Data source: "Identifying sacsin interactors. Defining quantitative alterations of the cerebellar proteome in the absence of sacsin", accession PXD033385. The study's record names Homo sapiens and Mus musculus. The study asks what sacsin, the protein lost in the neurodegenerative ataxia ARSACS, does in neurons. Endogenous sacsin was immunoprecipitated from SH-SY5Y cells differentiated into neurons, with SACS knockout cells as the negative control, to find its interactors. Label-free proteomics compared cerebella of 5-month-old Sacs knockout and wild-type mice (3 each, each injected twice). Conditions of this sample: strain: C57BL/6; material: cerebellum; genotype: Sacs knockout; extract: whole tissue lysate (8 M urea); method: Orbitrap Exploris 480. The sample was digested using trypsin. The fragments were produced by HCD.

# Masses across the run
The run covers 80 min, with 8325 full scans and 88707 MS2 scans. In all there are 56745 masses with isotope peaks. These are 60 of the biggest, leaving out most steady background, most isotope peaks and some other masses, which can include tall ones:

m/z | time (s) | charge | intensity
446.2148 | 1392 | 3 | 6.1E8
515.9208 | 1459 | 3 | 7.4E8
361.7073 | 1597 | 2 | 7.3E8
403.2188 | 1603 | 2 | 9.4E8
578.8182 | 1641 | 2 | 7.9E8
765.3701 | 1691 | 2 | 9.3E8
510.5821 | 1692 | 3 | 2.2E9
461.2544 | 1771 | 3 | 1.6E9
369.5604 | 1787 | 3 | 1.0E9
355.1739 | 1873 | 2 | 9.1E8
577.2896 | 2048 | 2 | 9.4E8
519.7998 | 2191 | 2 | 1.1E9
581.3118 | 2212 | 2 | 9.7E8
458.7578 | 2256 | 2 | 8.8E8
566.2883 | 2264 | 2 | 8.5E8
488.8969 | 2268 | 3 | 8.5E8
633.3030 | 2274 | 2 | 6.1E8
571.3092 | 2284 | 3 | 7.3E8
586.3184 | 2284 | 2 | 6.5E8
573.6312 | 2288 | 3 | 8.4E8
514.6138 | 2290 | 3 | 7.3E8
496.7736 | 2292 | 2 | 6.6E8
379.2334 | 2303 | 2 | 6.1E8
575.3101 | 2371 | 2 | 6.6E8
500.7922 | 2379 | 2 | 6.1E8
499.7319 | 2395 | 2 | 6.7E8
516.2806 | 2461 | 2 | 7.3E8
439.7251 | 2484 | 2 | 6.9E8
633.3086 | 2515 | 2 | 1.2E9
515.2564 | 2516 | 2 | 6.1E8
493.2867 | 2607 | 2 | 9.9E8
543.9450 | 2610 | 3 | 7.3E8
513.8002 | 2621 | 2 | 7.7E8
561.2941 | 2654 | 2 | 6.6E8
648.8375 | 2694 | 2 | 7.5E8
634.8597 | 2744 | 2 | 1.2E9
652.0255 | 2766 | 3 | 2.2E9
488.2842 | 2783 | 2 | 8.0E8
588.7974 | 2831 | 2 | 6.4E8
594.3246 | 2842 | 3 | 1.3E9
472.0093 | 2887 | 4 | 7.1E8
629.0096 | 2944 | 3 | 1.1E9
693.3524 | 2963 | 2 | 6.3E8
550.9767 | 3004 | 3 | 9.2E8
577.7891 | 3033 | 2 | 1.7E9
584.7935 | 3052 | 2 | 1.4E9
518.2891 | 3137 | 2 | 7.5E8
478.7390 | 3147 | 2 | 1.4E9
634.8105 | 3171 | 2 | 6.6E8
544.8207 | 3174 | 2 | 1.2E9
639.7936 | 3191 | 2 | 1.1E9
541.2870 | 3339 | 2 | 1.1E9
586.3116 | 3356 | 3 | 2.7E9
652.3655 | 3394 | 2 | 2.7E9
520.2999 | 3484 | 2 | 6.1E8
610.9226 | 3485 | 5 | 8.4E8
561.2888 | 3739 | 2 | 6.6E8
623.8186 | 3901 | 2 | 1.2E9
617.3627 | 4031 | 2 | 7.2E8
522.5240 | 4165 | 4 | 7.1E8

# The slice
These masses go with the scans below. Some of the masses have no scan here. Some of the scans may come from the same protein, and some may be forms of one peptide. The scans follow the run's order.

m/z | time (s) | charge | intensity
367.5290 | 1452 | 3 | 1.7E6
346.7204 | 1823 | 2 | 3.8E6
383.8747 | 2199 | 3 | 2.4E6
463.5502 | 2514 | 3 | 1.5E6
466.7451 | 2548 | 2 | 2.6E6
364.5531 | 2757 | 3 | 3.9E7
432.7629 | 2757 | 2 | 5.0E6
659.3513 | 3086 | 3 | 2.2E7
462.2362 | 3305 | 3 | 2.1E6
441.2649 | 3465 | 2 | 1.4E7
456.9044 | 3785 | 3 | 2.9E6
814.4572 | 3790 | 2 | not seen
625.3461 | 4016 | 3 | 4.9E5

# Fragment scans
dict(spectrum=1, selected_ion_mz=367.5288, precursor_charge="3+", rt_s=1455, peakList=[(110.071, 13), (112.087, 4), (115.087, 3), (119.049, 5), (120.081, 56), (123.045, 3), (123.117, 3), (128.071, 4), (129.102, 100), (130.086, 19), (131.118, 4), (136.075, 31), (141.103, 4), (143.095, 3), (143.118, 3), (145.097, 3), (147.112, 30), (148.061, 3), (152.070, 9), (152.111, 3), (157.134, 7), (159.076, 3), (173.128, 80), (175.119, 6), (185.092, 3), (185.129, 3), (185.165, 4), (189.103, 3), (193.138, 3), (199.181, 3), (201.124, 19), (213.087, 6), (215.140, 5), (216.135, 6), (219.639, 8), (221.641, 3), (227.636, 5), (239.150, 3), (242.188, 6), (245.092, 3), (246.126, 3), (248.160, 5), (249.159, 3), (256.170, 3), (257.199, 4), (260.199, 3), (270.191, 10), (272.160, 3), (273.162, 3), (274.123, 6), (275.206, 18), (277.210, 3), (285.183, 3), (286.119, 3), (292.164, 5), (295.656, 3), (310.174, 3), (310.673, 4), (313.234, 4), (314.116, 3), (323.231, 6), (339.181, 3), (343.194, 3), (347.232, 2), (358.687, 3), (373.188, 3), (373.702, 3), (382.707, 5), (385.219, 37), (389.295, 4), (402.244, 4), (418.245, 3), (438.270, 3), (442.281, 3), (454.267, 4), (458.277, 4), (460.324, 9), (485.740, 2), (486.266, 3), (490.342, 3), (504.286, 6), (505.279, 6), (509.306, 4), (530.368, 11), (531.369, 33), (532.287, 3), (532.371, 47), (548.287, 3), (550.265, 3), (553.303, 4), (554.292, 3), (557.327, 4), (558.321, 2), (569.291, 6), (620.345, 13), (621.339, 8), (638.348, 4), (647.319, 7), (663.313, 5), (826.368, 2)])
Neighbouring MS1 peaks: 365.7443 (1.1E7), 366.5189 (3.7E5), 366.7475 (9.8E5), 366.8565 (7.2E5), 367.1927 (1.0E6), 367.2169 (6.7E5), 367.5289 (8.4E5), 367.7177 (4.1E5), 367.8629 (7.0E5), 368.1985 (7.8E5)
Peptide candidates:
  RLDYDYKK, probability 99%
Source protein: Endophilin-A3 (Sh3gl3, Q62421)
Fragment matches: 129.102 = y1-H2O, 385.219 = b3, 136.075 = imm Y, 147.112 = y1, 130.086 = y1-NH3, 275.206 = y2, 270.191 = b2, 219.639 = y3 2+, 663.313 = b5, 112.087 = imm R-NH3, 257.199 = y2-H2O, 553.303 = y4, 438.270 = y3, 548.287 = b4, 358.687 = y5 2+, 826.368 = b6

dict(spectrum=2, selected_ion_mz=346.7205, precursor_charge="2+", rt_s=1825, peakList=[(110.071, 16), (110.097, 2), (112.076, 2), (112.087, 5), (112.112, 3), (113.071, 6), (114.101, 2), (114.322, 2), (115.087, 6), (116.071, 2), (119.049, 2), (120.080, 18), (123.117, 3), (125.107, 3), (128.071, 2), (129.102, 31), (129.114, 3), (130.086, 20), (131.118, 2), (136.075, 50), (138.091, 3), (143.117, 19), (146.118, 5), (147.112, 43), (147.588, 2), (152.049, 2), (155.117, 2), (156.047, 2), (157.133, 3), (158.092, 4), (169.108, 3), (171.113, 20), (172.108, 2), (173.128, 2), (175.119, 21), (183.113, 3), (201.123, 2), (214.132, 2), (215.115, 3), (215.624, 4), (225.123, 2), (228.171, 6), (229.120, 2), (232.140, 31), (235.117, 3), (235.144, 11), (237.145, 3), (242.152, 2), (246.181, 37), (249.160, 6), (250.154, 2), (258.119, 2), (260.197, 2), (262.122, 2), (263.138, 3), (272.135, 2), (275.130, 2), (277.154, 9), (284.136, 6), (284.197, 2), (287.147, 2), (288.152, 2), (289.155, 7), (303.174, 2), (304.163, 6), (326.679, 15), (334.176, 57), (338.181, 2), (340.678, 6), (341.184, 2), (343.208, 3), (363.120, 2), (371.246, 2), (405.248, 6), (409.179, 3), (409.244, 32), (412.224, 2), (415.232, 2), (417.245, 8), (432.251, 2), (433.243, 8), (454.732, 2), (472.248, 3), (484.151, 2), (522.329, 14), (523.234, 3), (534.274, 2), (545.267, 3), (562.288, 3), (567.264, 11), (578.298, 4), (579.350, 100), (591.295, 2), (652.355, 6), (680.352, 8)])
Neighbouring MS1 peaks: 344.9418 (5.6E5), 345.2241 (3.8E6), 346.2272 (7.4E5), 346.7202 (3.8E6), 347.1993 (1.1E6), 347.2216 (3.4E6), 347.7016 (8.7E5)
Peptide candidates:
  LGLPPVP, probability 75%
  something else, probability 25%
Source protein: Gamma-tubulin complex component 6 (TUBGCP6, Q96RT7, Homo sapiens), if the peptide is right
Fragment matches: 579.350 = y6, 409.244 = y4, 171.113 = b2, 143.117 = a2, 522.329 = y5, 116.071 = y1, 284.197 = b3

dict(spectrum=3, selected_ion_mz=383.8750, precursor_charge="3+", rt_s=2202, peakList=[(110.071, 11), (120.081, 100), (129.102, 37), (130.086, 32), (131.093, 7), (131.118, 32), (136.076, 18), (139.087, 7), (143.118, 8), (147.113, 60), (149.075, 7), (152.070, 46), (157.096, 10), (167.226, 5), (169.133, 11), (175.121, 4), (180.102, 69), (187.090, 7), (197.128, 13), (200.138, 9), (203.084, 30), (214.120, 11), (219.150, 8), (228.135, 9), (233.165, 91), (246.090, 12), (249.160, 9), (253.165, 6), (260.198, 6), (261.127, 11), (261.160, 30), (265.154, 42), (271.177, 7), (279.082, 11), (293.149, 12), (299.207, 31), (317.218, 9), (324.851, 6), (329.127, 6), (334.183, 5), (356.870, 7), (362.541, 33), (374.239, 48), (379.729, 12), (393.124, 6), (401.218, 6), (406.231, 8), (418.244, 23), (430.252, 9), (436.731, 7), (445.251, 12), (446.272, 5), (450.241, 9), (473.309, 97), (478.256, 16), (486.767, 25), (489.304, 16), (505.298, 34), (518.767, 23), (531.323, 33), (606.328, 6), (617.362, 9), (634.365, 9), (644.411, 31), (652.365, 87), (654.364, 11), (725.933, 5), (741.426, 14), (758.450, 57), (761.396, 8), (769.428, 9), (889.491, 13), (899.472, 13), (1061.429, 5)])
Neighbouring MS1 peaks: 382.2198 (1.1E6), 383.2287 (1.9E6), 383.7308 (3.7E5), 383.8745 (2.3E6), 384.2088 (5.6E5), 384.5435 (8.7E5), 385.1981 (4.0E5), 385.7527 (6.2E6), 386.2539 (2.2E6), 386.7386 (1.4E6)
Peptide candidates:
  LM[+15.9949]MNLLRDK, probability 99%
Source protein: Calcium-binding protein 39 (Cab39, Q06138) (or a close relative)
Fragment matches: 147.113 = y1, 758.450 = y6, 129.102 = y1-H2O, 362.541 = parent-CH4SO 3+, 531.323 = y4, 130.086 = y1-NH3, 644.411 = y5, 486.767 = y8-CH4SO 2+, 518.767 = y8 2+, 418.244 = y3, 741.426 = y6-NH3, 197.128 = b2-CH4SO, 889.491 = y7, 445.251 = y7 2+, 379.729 = y6 2+, 261.127 = b2, 436.731 = y7-NH3 2+, 401.218 = y3-NH3, 393.124 = internal-M[+15.9949]MN

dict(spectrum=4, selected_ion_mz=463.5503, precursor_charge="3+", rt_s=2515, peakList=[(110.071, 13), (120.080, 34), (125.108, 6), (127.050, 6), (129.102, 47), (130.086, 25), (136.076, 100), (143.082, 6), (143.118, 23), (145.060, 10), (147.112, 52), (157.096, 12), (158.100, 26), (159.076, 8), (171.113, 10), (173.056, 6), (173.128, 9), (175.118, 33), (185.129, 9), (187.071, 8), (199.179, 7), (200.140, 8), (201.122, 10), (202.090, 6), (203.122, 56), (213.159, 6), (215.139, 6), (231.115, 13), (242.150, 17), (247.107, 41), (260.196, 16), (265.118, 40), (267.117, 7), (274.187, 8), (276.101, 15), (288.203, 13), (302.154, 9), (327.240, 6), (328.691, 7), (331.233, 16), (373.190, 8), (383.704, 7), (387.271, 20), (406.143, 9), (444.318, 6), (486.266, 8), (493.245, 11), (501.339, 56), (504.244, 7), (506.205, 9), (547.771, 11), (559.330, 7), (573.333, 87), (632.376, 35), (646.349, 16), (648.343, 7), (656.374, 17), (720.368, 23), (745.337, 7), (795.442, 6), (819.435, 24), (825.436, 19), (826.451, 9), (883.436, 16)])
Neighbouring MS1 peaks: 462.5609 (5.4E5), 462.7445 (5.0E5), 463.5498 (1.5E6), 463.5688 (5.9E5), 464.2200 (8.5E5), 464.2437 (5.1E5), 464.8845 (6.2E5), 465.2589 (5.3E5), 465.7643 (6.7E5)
Peptide candidates:
  MVSGMYM[+15.9949]GELVR, probability 99%
Source protein: Hexokinase-1 (Hk1, P17710)
Fragment matches: 136.076 = imm Y, 573.333 = y5, 203.122 = a2, 175.118 = y1, 819.435 = y7-CH4SO, 720.368 = y6, 387.271 = y3, 656.374 = y6-CH4SO, 883.436 = y7, 276.101 = internal-SGM, 231.115 = b2, 506.205 = b5, 274.187 = y2

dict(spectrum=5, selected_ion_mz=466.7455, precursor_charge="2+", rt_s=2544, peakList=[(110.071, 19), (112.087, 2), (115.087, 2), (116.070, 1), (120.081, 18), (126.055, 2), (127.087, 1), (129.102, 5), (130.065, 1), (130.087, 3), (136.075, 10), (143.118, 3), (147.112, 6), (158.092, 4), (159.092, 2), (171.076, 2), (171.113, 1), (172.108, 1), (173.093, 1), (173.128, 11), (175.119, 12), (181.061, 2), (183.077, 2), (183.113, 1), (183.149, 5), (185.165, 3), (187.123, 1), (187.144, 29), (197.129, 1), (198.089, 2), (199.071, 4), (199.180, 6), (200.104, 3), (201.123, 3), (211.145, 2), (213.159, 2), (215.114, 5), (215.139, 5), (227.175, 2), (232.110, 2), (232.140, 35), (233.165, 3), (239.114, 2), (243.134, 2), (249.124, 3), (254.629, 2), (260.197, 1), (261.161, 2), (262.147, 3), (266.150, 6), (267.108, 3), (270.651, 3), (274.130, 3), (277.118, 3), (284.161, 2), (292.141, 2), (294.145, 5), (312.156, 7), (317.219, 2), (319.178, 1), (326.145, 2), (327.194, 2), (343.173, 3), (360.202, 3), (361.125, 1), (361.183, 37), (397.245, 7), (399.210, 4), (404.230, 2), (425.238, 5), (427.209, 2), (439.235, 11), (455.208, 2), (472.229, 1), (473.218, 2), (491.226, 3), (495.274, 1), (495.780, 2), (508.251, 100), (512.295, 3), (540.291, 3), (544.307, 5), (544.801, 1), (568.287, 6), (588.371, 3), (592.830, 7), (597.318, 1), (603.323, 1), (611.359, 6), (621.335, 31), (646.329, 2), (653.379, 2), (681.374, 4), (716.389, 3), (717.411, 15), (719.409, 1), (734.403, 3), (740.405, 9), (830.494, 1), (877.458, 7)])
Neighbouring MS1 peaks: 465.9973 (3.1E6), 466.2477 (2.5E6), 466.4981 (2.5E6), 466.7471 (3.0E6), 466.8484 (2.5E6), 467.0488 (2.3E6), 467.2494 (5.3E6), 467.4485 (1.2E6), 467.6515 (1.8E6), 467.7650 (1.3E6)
Peptide candidates:
  ES[-18.0106]LLFEGR, probability 50%
  E[-18.0106]SLLFEGR, probability 40%
Too few site-determining ions to place the modification firmly.
Source protein: Hexokinase-1 (Hk1, P17710)
Fragment matches, assuming the first: 508.251 = y4, 361.183 = y3, 232.140 = y2, 621.335 = y5, 120.081 = imm F, 175.119 = y1, 397.245 = a4, 312.156 = b3, 199.180 = internal-LL-CO, 294.145 = b3-H2O, 215.114 = y2-NH3, 425.238 = b4, 158.092 = y1-NH3, 199.071 = b2, 343.173 = y3-H2O, 233.165 = internal-LF-CO, 277.118 = internal-FE, 491.226 = y4-NH3, 249.124 = internal-FE-CO, 112.087 = imm R-NH3, 171.076 = a2, 284.161 = a3, 261.161 = internal-LF, 254.629 = y4 2+, 181.061 = b2-H2O, 227.175 = internal-LL, 603.323 = y5-H2O, 183.113 = internal-S[-18.0106]L

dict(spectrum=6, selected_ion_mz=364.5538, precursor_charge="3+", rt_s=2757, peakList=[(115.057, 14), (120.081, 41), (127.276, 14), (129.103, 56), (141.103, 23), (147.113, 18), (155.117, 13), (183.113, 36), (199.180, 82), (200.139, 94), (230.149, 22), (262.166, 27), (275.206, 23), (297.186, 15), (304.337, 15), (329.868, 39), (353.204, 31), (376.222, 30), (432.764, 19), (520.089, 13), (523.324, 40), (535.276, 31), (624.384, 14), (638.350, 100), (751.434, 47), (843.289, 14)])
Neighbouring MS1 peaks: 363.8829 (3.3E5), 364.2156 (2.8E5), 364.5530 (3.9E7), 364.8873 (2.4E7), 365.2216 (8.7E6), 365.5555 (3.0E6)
Peptide candidates:
  NILIDFTKK, probability 99%
Source protein: Hexokinase-1 (Hk1, P17710)
Fragment matches: 638.350 = y5, 200.139 = a2, 129.103 = y1-H2O, 751.434 = y6, 120.081 = imm F, 523.324 = y4, 376.222 = y6 2+, 262.166 = y4 2+, 275.206 = y2, 230.149 = internal-TK, 432.764 = y7 2+, 147.113 = y1

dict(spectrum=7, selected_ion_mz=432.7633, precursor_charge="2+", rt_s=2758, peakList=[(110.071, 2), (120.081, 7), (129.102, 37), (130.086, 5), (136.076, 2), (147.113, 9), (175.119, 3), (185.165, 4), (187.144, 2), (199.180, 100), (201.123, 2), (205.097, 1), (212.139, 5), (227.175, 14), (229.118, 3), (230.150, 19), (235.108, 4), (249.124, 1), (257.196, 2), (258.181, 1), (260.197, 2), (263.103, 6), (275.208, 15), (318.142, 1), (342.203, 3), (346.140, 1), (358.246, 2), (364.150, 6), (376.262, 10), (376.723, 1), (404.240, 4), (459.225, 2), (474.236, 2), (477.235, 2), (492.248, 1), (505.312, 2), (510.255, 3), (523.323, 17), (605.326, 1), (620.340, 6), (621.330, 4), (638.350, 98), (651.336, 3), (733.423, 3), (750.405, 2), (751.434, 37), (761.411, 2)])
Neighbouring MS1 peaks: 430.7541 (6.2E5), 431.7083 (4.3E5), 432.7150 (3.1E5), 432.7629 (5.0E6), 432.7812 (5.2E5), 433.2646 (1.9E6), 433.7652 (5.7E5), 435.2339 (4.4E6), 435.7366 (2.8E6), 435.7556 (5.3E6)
Relative to scan 6, the neutral mass is about 227.13 Da lighter. The two peak together, so the shorter may have broken off the longer in the ion source. Recurring here: that scan's y1, y2, y4, y5 and y6.
Peptide candidates:
  LIDFTKK, probability 99%
Source protein: Hexokinase-1 (Hk1, P17710)
Fragment matches: 199.180 = a2, 638.350 = y5, 129.102 = y1-H2O, 751.434 = y6, 230.150 = internal-TK, 523.323 = y4, 275.208 = y2, 227.175 = b2, 147.113 = y1, 120.081 = imm F, 263.103 = internal-DF, 620.340 = y5-H2O, 364.150 = internal-DFT, 130.086 = y1-NH3, 212.139 = internal-TK-H2O, 235.108 = internal-DF-CO, 342.203 = b3, 229.118 = internal-ID, 733.423 = y6-H2O, 257.196 = y2-H2O, 201.123 = internal-ID-CO, 505.312 = y4-H2O, 477.235 = internal-IDFT, 358.246 = y3-H2O, 492.248 = internal-DFTK, 249.124 = internal-FT, 346.140 = internal-DFT-H2O, 258.181 = y2-NH3

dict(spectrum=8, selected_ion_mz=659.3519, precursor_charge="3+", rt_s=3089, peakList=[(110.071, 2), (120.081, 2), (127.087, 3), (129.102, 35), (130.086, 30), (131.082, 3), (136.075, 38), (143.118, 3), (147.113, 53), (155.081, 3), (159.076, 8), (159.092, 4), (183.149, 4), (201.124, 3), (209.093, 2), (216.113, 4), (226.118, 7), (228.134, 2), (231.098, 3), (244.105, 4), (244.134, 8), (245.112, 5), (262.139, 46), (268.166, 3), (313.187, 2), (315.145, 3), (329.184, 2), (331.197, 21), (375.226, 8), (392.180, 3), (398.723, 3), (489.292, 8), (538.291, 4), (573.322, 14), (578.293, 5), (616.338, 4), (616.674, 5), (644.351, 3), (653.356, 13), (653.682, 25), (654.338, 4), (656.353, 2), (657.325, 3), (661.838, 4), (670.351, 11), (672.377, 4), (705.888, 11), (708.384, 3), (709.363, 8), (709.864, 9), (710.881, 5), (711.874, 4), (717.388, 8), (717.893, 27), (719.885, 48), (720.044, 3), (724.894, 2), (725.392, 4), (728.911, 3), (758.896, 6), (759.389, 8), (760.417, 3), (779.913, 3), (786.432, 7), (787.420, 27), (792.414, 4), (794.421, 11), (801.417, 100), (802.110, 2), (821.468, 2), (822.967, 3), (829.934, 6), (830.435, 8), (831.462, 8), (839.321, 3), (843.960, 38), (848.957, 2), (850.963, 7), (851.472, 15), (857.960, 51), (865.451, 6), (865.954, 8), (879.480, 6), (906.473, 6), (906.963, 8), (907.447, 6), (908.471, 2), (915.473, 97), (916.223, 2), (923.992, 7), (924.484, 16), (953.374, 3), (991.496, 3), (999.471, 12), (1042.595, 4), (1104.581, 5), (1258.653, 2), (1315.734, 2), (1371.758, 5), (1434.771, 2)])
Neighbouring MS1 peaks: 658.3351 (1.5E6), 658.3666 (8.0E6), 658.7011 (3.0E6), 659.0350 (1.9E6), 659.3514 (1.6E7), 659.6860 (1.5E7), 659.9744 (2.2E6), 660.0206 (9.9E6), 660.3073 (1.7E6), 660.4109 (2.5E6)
Peptide candidates:
  EELRELNDRLAVYIDK, probability 99%
Source protein: Lamin-B1 (Lmnb1, P14733)
Fragment matches: 801.417 = b13 2+, 915.473 = b15 2+, 147.113 = y1, 857.960 = b14 2+, 719.885 = b12 2+, 262.139 = y2, 136.075 = imm Y, 129.102 = y1-H2O, 130.086 = y1-NH3, 653.682 = parent-NH3 3+, 851.472 = y14-NH3 2+ M+1, 573.322 = y14 3+, 653.356 = parent-H2O 3+, 999.471 = b8, 670.351 = b11 2+, 794.421 = y13-NH3 2+, 489.292 = y8 2+, 375.226 = y3, 906.963 = b15-NH3 2+, 850.963 = y14-NH3 2+, 923.992 = y15 2+, 906.473 = b15-H2O 2+, 578.293 = b9 2+, 245.112 = y2-NH3, 616.674 = y15 3+ M+1, 710.881 = b12-H2O 2+, 792.414 = b13-H2O 2+, 616.338 = y15 3+, 538.291 = y4, 725.392 = y12 2+ M+1, 661.838 = b11-NH3 2+, 231.098 = a2, 657.325 = b5, 708.384 = y6, 392.180 = internal-YID, 821.468 = y7, 724.894 = y12 2+, 848.957 = b14-H2O 2+, 228.134 = internal-LN

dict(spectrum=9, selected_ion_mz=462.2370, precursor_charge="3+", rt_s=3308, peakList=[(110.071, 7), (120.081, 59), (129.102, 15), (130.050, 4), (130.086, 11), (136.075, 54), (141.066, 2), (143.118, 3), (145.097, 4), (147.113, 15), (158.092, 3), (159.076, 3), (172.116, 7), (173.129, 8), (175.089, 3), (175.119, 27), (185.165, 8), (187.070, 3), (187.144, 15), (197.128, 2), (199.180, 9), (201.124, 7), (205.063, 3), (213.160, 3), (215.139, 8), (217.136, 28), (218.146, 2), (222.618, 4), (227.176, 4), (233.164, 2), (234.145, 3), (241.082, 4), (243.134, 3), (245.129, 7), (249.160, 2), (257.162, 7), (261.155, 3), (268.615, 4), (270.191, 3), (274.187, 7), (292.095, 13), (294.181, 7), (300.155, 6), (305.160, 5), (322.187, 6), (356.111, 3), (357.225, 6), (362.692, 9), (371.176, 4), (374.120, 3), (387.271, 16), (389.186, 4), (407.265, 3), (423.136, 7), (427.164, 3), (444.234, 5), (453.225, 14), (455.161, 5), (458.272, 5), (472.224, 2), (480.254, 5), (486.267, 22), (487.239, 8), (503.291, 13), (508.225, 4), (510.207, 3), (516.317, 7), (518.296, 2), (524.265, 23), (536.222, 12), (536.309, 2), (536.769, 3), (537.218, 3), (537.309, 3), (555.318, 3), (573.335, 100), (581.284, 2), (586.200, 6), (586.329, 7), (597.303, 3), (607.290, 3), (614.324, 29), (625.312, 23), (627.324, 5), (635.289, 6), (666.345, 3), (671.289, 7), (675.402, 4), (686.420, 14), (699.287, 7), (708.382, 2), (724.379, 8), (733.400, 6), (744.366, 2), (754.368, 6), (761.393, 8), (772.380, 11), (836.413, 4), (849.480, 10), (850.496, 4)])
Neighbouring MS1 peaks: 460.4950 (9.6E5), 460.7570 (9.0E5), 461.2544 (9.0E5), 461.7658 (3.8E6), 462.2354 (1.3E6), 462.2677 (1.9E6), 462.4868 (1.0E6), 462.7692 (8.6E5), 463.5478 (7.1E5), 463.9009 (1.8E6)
Peptide candidates:
  MISGM[+15.9949]YLGEIVR, probability 99%
Source protein: Hexokinase-1 (Hk1, P17710) (or a close relative)
Fragment matches: 573.335 = y5, 136.075 = imm Y, 217.136 = a2, 175.119 = y1, 387.271 = y3, 686.420 = y6, 292.095 = internal-SGM[+15.9949], 536.222 = b5, 849.480 = y7, 274.187 = y2, 671.289 = a6, 245.129 = b2, 699.287 = b6, 257.162 = y2-NH3, 516.317 = y4, 635.289 = b6-CH4SO, 300.155 = internal-LGE, 455.161 = internal-SGM[+15.9949]Y, 627.324 = y11 2+, 389.186 = b4, 508.225 = a5, 371.176 = b4-H2O, 158.092 = y1-NH3, 555.318 = y5-H2O, 472.224 = b5-CH4SO
Likely co-fragmented peptide: RISEQFTAMFR/3 at m/z 462.57, with 270.191 = b2, 322.187 = y2, 357.225 = b3, 453.225 = y3, 486.267 = b4, 524.265 = y4, 614.324 = b5, 625.312 = y5, 761.393 = b6, 772.380 = y6

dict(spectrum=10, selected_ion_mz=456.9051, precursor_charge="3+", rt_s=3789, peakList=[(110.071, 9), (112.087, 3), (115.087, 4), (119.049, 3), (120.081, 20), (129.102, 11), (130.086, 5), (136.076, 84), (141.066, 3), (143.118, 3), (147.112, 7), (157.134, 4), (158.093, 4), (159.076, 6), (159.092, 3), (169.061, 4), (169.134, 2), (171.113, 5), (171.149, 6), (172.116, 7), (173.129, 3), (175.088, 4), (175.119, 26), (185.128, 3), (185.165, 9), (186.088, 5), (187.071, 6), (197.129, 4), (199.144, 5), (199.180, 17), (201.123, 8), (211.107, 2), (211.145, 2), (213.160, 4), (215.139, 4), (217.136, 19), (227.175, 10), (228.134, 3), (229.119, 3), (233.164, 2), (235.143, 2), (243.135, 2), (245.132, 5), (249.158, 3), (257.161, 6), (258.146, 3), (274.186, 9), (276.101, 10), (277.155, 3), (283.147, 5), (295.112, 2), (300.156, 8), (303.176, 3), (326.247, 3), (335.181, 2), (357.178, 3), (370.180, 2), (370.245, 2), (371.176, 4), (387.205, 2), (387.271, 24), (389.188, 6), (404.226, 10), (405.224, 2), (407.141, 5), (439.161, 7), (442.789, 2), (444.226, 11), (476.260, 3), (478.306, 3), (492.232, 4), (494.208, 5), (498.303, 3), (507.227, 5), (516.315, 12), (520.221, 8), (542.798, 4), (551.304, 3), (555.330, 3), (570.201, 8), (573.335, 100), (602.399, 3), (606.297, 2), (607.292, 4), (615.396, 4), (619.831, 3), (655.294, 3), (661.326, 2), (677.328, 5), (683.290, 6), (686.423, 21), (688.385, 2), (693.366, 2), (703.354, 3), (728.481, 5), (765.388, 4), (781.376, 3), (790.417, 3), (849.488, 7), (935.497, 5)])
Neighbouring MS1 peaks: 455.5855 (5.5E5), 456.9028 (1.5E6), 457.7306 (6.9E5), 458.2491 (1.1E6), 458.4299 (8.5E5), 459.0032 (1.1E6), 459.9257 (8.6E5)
Relative to scan 9, this peptide measures about 16.00 Da lighter. Recurring here: scan 9's b4, y1, y2, y3, y4, y5, y6 and y7. Shifted by that mass: scan 9's b5 to 520.221, b6 to 683.290.
Peptide candidates:
  MISGMYLGEIVR, probability 99%
Source protein: Hexokinase-1 (Hk1, P17710) (or a close relative)
Fragment matches: 573.335 = y5, 136.076 = imm Y, 175.119 = y1, 387.271 = y3, 686.423 = y6, 217.136 = a2, 516.315 = y4, 276.101 = internal-SGM, 185.165 = internal-IV-CO, 274.186 = y2, 300.156 = internal-LGE, 201.123 = internal-IS, 520.221 = b5, 849.488 = y7, 389.188 = b4, 159.076 = internal-GE-CO, 187.071 = internal-GE, 683.290 = b6, 257.161 = y2-NH3, 171.113 = internal-LG, 245.132 = b2, 213.160 = internal-IV, 492.232 = a5, 169.061 = internal-GE-H2O, 371.176 = b4-H2O, 158.093 = y1-NH3, 215.139 = internal-EI-CO, 555.330 = y5-H2O, 258.146 = internal-ISG, 498.303 = y4-H2O, 143.118 = internal-LG-CO, 112.087 = imm R-NH3, 173.129 = internal-IS-CO, 655.294 = a6, 249.158 = internal-YL-CO, 277.155 = internal-YL, 295.112 = internal-MY, 370.245 = y3-NH3, 243.135 = internal-EI
Likely co-fragmented peptide: VSHALAEGLGVIAC[+57.0215]IGEK/4 at m/z 456.75, with 147.112 = y1, 677.328 = y6, 765.388 = b8, 790.417 = y7, 935.497 = b10

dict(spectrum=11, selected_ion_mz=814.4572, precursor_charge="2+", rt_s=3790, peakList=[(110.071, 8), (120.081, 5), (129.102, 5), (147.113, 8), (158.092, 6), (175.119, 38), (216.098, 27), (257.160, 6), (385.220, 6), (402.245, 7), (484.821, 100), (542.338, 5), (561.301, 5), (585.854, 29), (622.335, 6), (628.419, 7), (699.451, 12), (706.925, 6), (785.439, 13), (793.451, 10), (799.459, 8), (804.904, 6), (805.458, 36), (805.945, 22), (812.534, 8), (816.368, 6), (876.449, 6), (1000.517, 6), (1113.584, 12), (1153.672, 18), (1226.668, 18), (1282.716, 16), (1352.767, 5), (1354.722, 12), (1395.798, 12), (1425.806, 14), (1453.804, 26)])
Peptide candidates:
  SQIESDRLALLQVR, probability 99%
Source protein: Hexokinase-1 (Hk1, P17710) (or a close relative)
Fragment matches: 484.821 = y8 2+, 175.119 = y1, 805.458 = parent-H2O 2+, 585.854 = y10 2+, 216.098 = b2, 1453.804 = b13, 805.945 = parent-NH3 2+, 1226.668 = b11, 1153.672 = y10-NH3, 1282.716 = y11-NH3, 1425.806 = a13, 1395.798 = y12-NH3, 1354.722 = b12, 1113.584 = b10, 699.451 = y6, 812.534 = y7, 402.245 = y3, 628.419 = y5, 158.092 = y1-NH3, 1000.517 = b9, 385.220 = y3-NH3, 816.368 = b7, 706.925 = y12 2+, 257.160 = y2-NH3, 542.338 = y9 2+

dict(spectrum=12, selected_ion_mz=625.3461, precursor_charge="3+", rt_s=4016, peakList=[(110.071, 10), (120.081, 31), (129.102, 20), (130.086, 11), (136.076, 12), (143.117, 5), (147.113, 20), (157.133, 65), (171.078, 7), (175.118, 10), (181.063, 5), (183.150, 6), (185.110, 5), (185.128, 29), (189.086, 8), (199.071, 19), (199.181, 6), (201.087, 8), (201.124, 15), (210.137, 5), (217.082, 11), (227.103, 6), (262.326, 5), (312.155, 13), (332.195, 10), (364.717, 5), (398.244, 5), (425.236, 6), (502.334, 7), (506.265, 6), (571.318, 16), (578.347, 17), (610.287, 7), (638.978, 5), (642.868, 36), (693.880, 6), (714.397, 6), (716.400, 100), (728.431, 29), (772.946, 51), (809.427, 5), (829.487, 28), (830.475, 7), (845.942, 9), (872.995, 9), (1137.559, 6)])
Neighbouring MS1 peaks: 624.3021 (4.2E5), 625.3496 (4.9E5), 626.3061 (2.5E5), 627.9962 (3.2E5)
Peptide candidates:
  ESLLFEGRITPELLTR, probability 90%
Source protein: Hexokinase-1 (Hk1, P17710)
Fragment matches: 716.400 = y12 2+, 772.946 = y13 2+, 642.868 = y11 2+, 120.081 = imm F, 728.431 = y6, 829.487 = y7, 199.071 = b2-H2O, 578.347 = y10 2+, 201.124 = internal-SL, 312.155 = b3-H2O, 217.082 = b2, 175.118 = y1, 872.995 = y15 2+, 189.086 = a2, 502.334 = y4, 227.103 = internal-PE, 425.236 = b4-H2O, 364.717 = y6 2+

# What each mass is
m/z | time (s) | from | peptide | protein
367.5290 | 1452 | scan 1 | RLDYDYKK | Sh3gl3
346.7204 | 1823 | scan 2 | LGLPPVP (uncertain) | TUBGCP6, if the peptide is right
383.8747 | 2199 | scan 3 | LM[+15.9949]MNLLRDK | Cab39 (or a close relative)
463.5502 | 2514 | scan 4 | MVSGMYM[+15.9949]GELVR | Hk1
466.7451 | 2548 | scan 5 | ES[-18.0106]LLFEGR (site uncertain) | Hk1
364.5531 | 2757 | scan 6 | NILIDFTKK | Hk1
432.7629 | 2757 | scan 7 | LIDFTKK | Hk1
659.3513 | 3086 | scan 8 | EELRELNDRLAVYIDK | Lmnb1
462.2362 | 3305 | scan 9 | MISGM[+15.9949]YLGEIVR | Hk1 (or a close relative)
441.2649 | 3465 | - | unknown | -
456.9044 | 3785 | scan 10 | MISGMYLGEIVR | Hk1 (or a close relative)
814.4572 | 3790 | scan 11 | SQIESDRLALLQVR | Hk1 (or a close relative)
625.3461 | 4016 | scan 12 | ESLLFEGRITPELLTR | Hk1

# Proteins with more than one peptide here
- Scans 4, 5, 6, 7, 9, 10, 11 and 12: 7 peptides of Hexokinase-1 (Hk1, P17710). These scans cover residues 352-363, 372-387, 800-820 and 844-857 of its 974 residues. 2 of the peptides could also come from a close relative.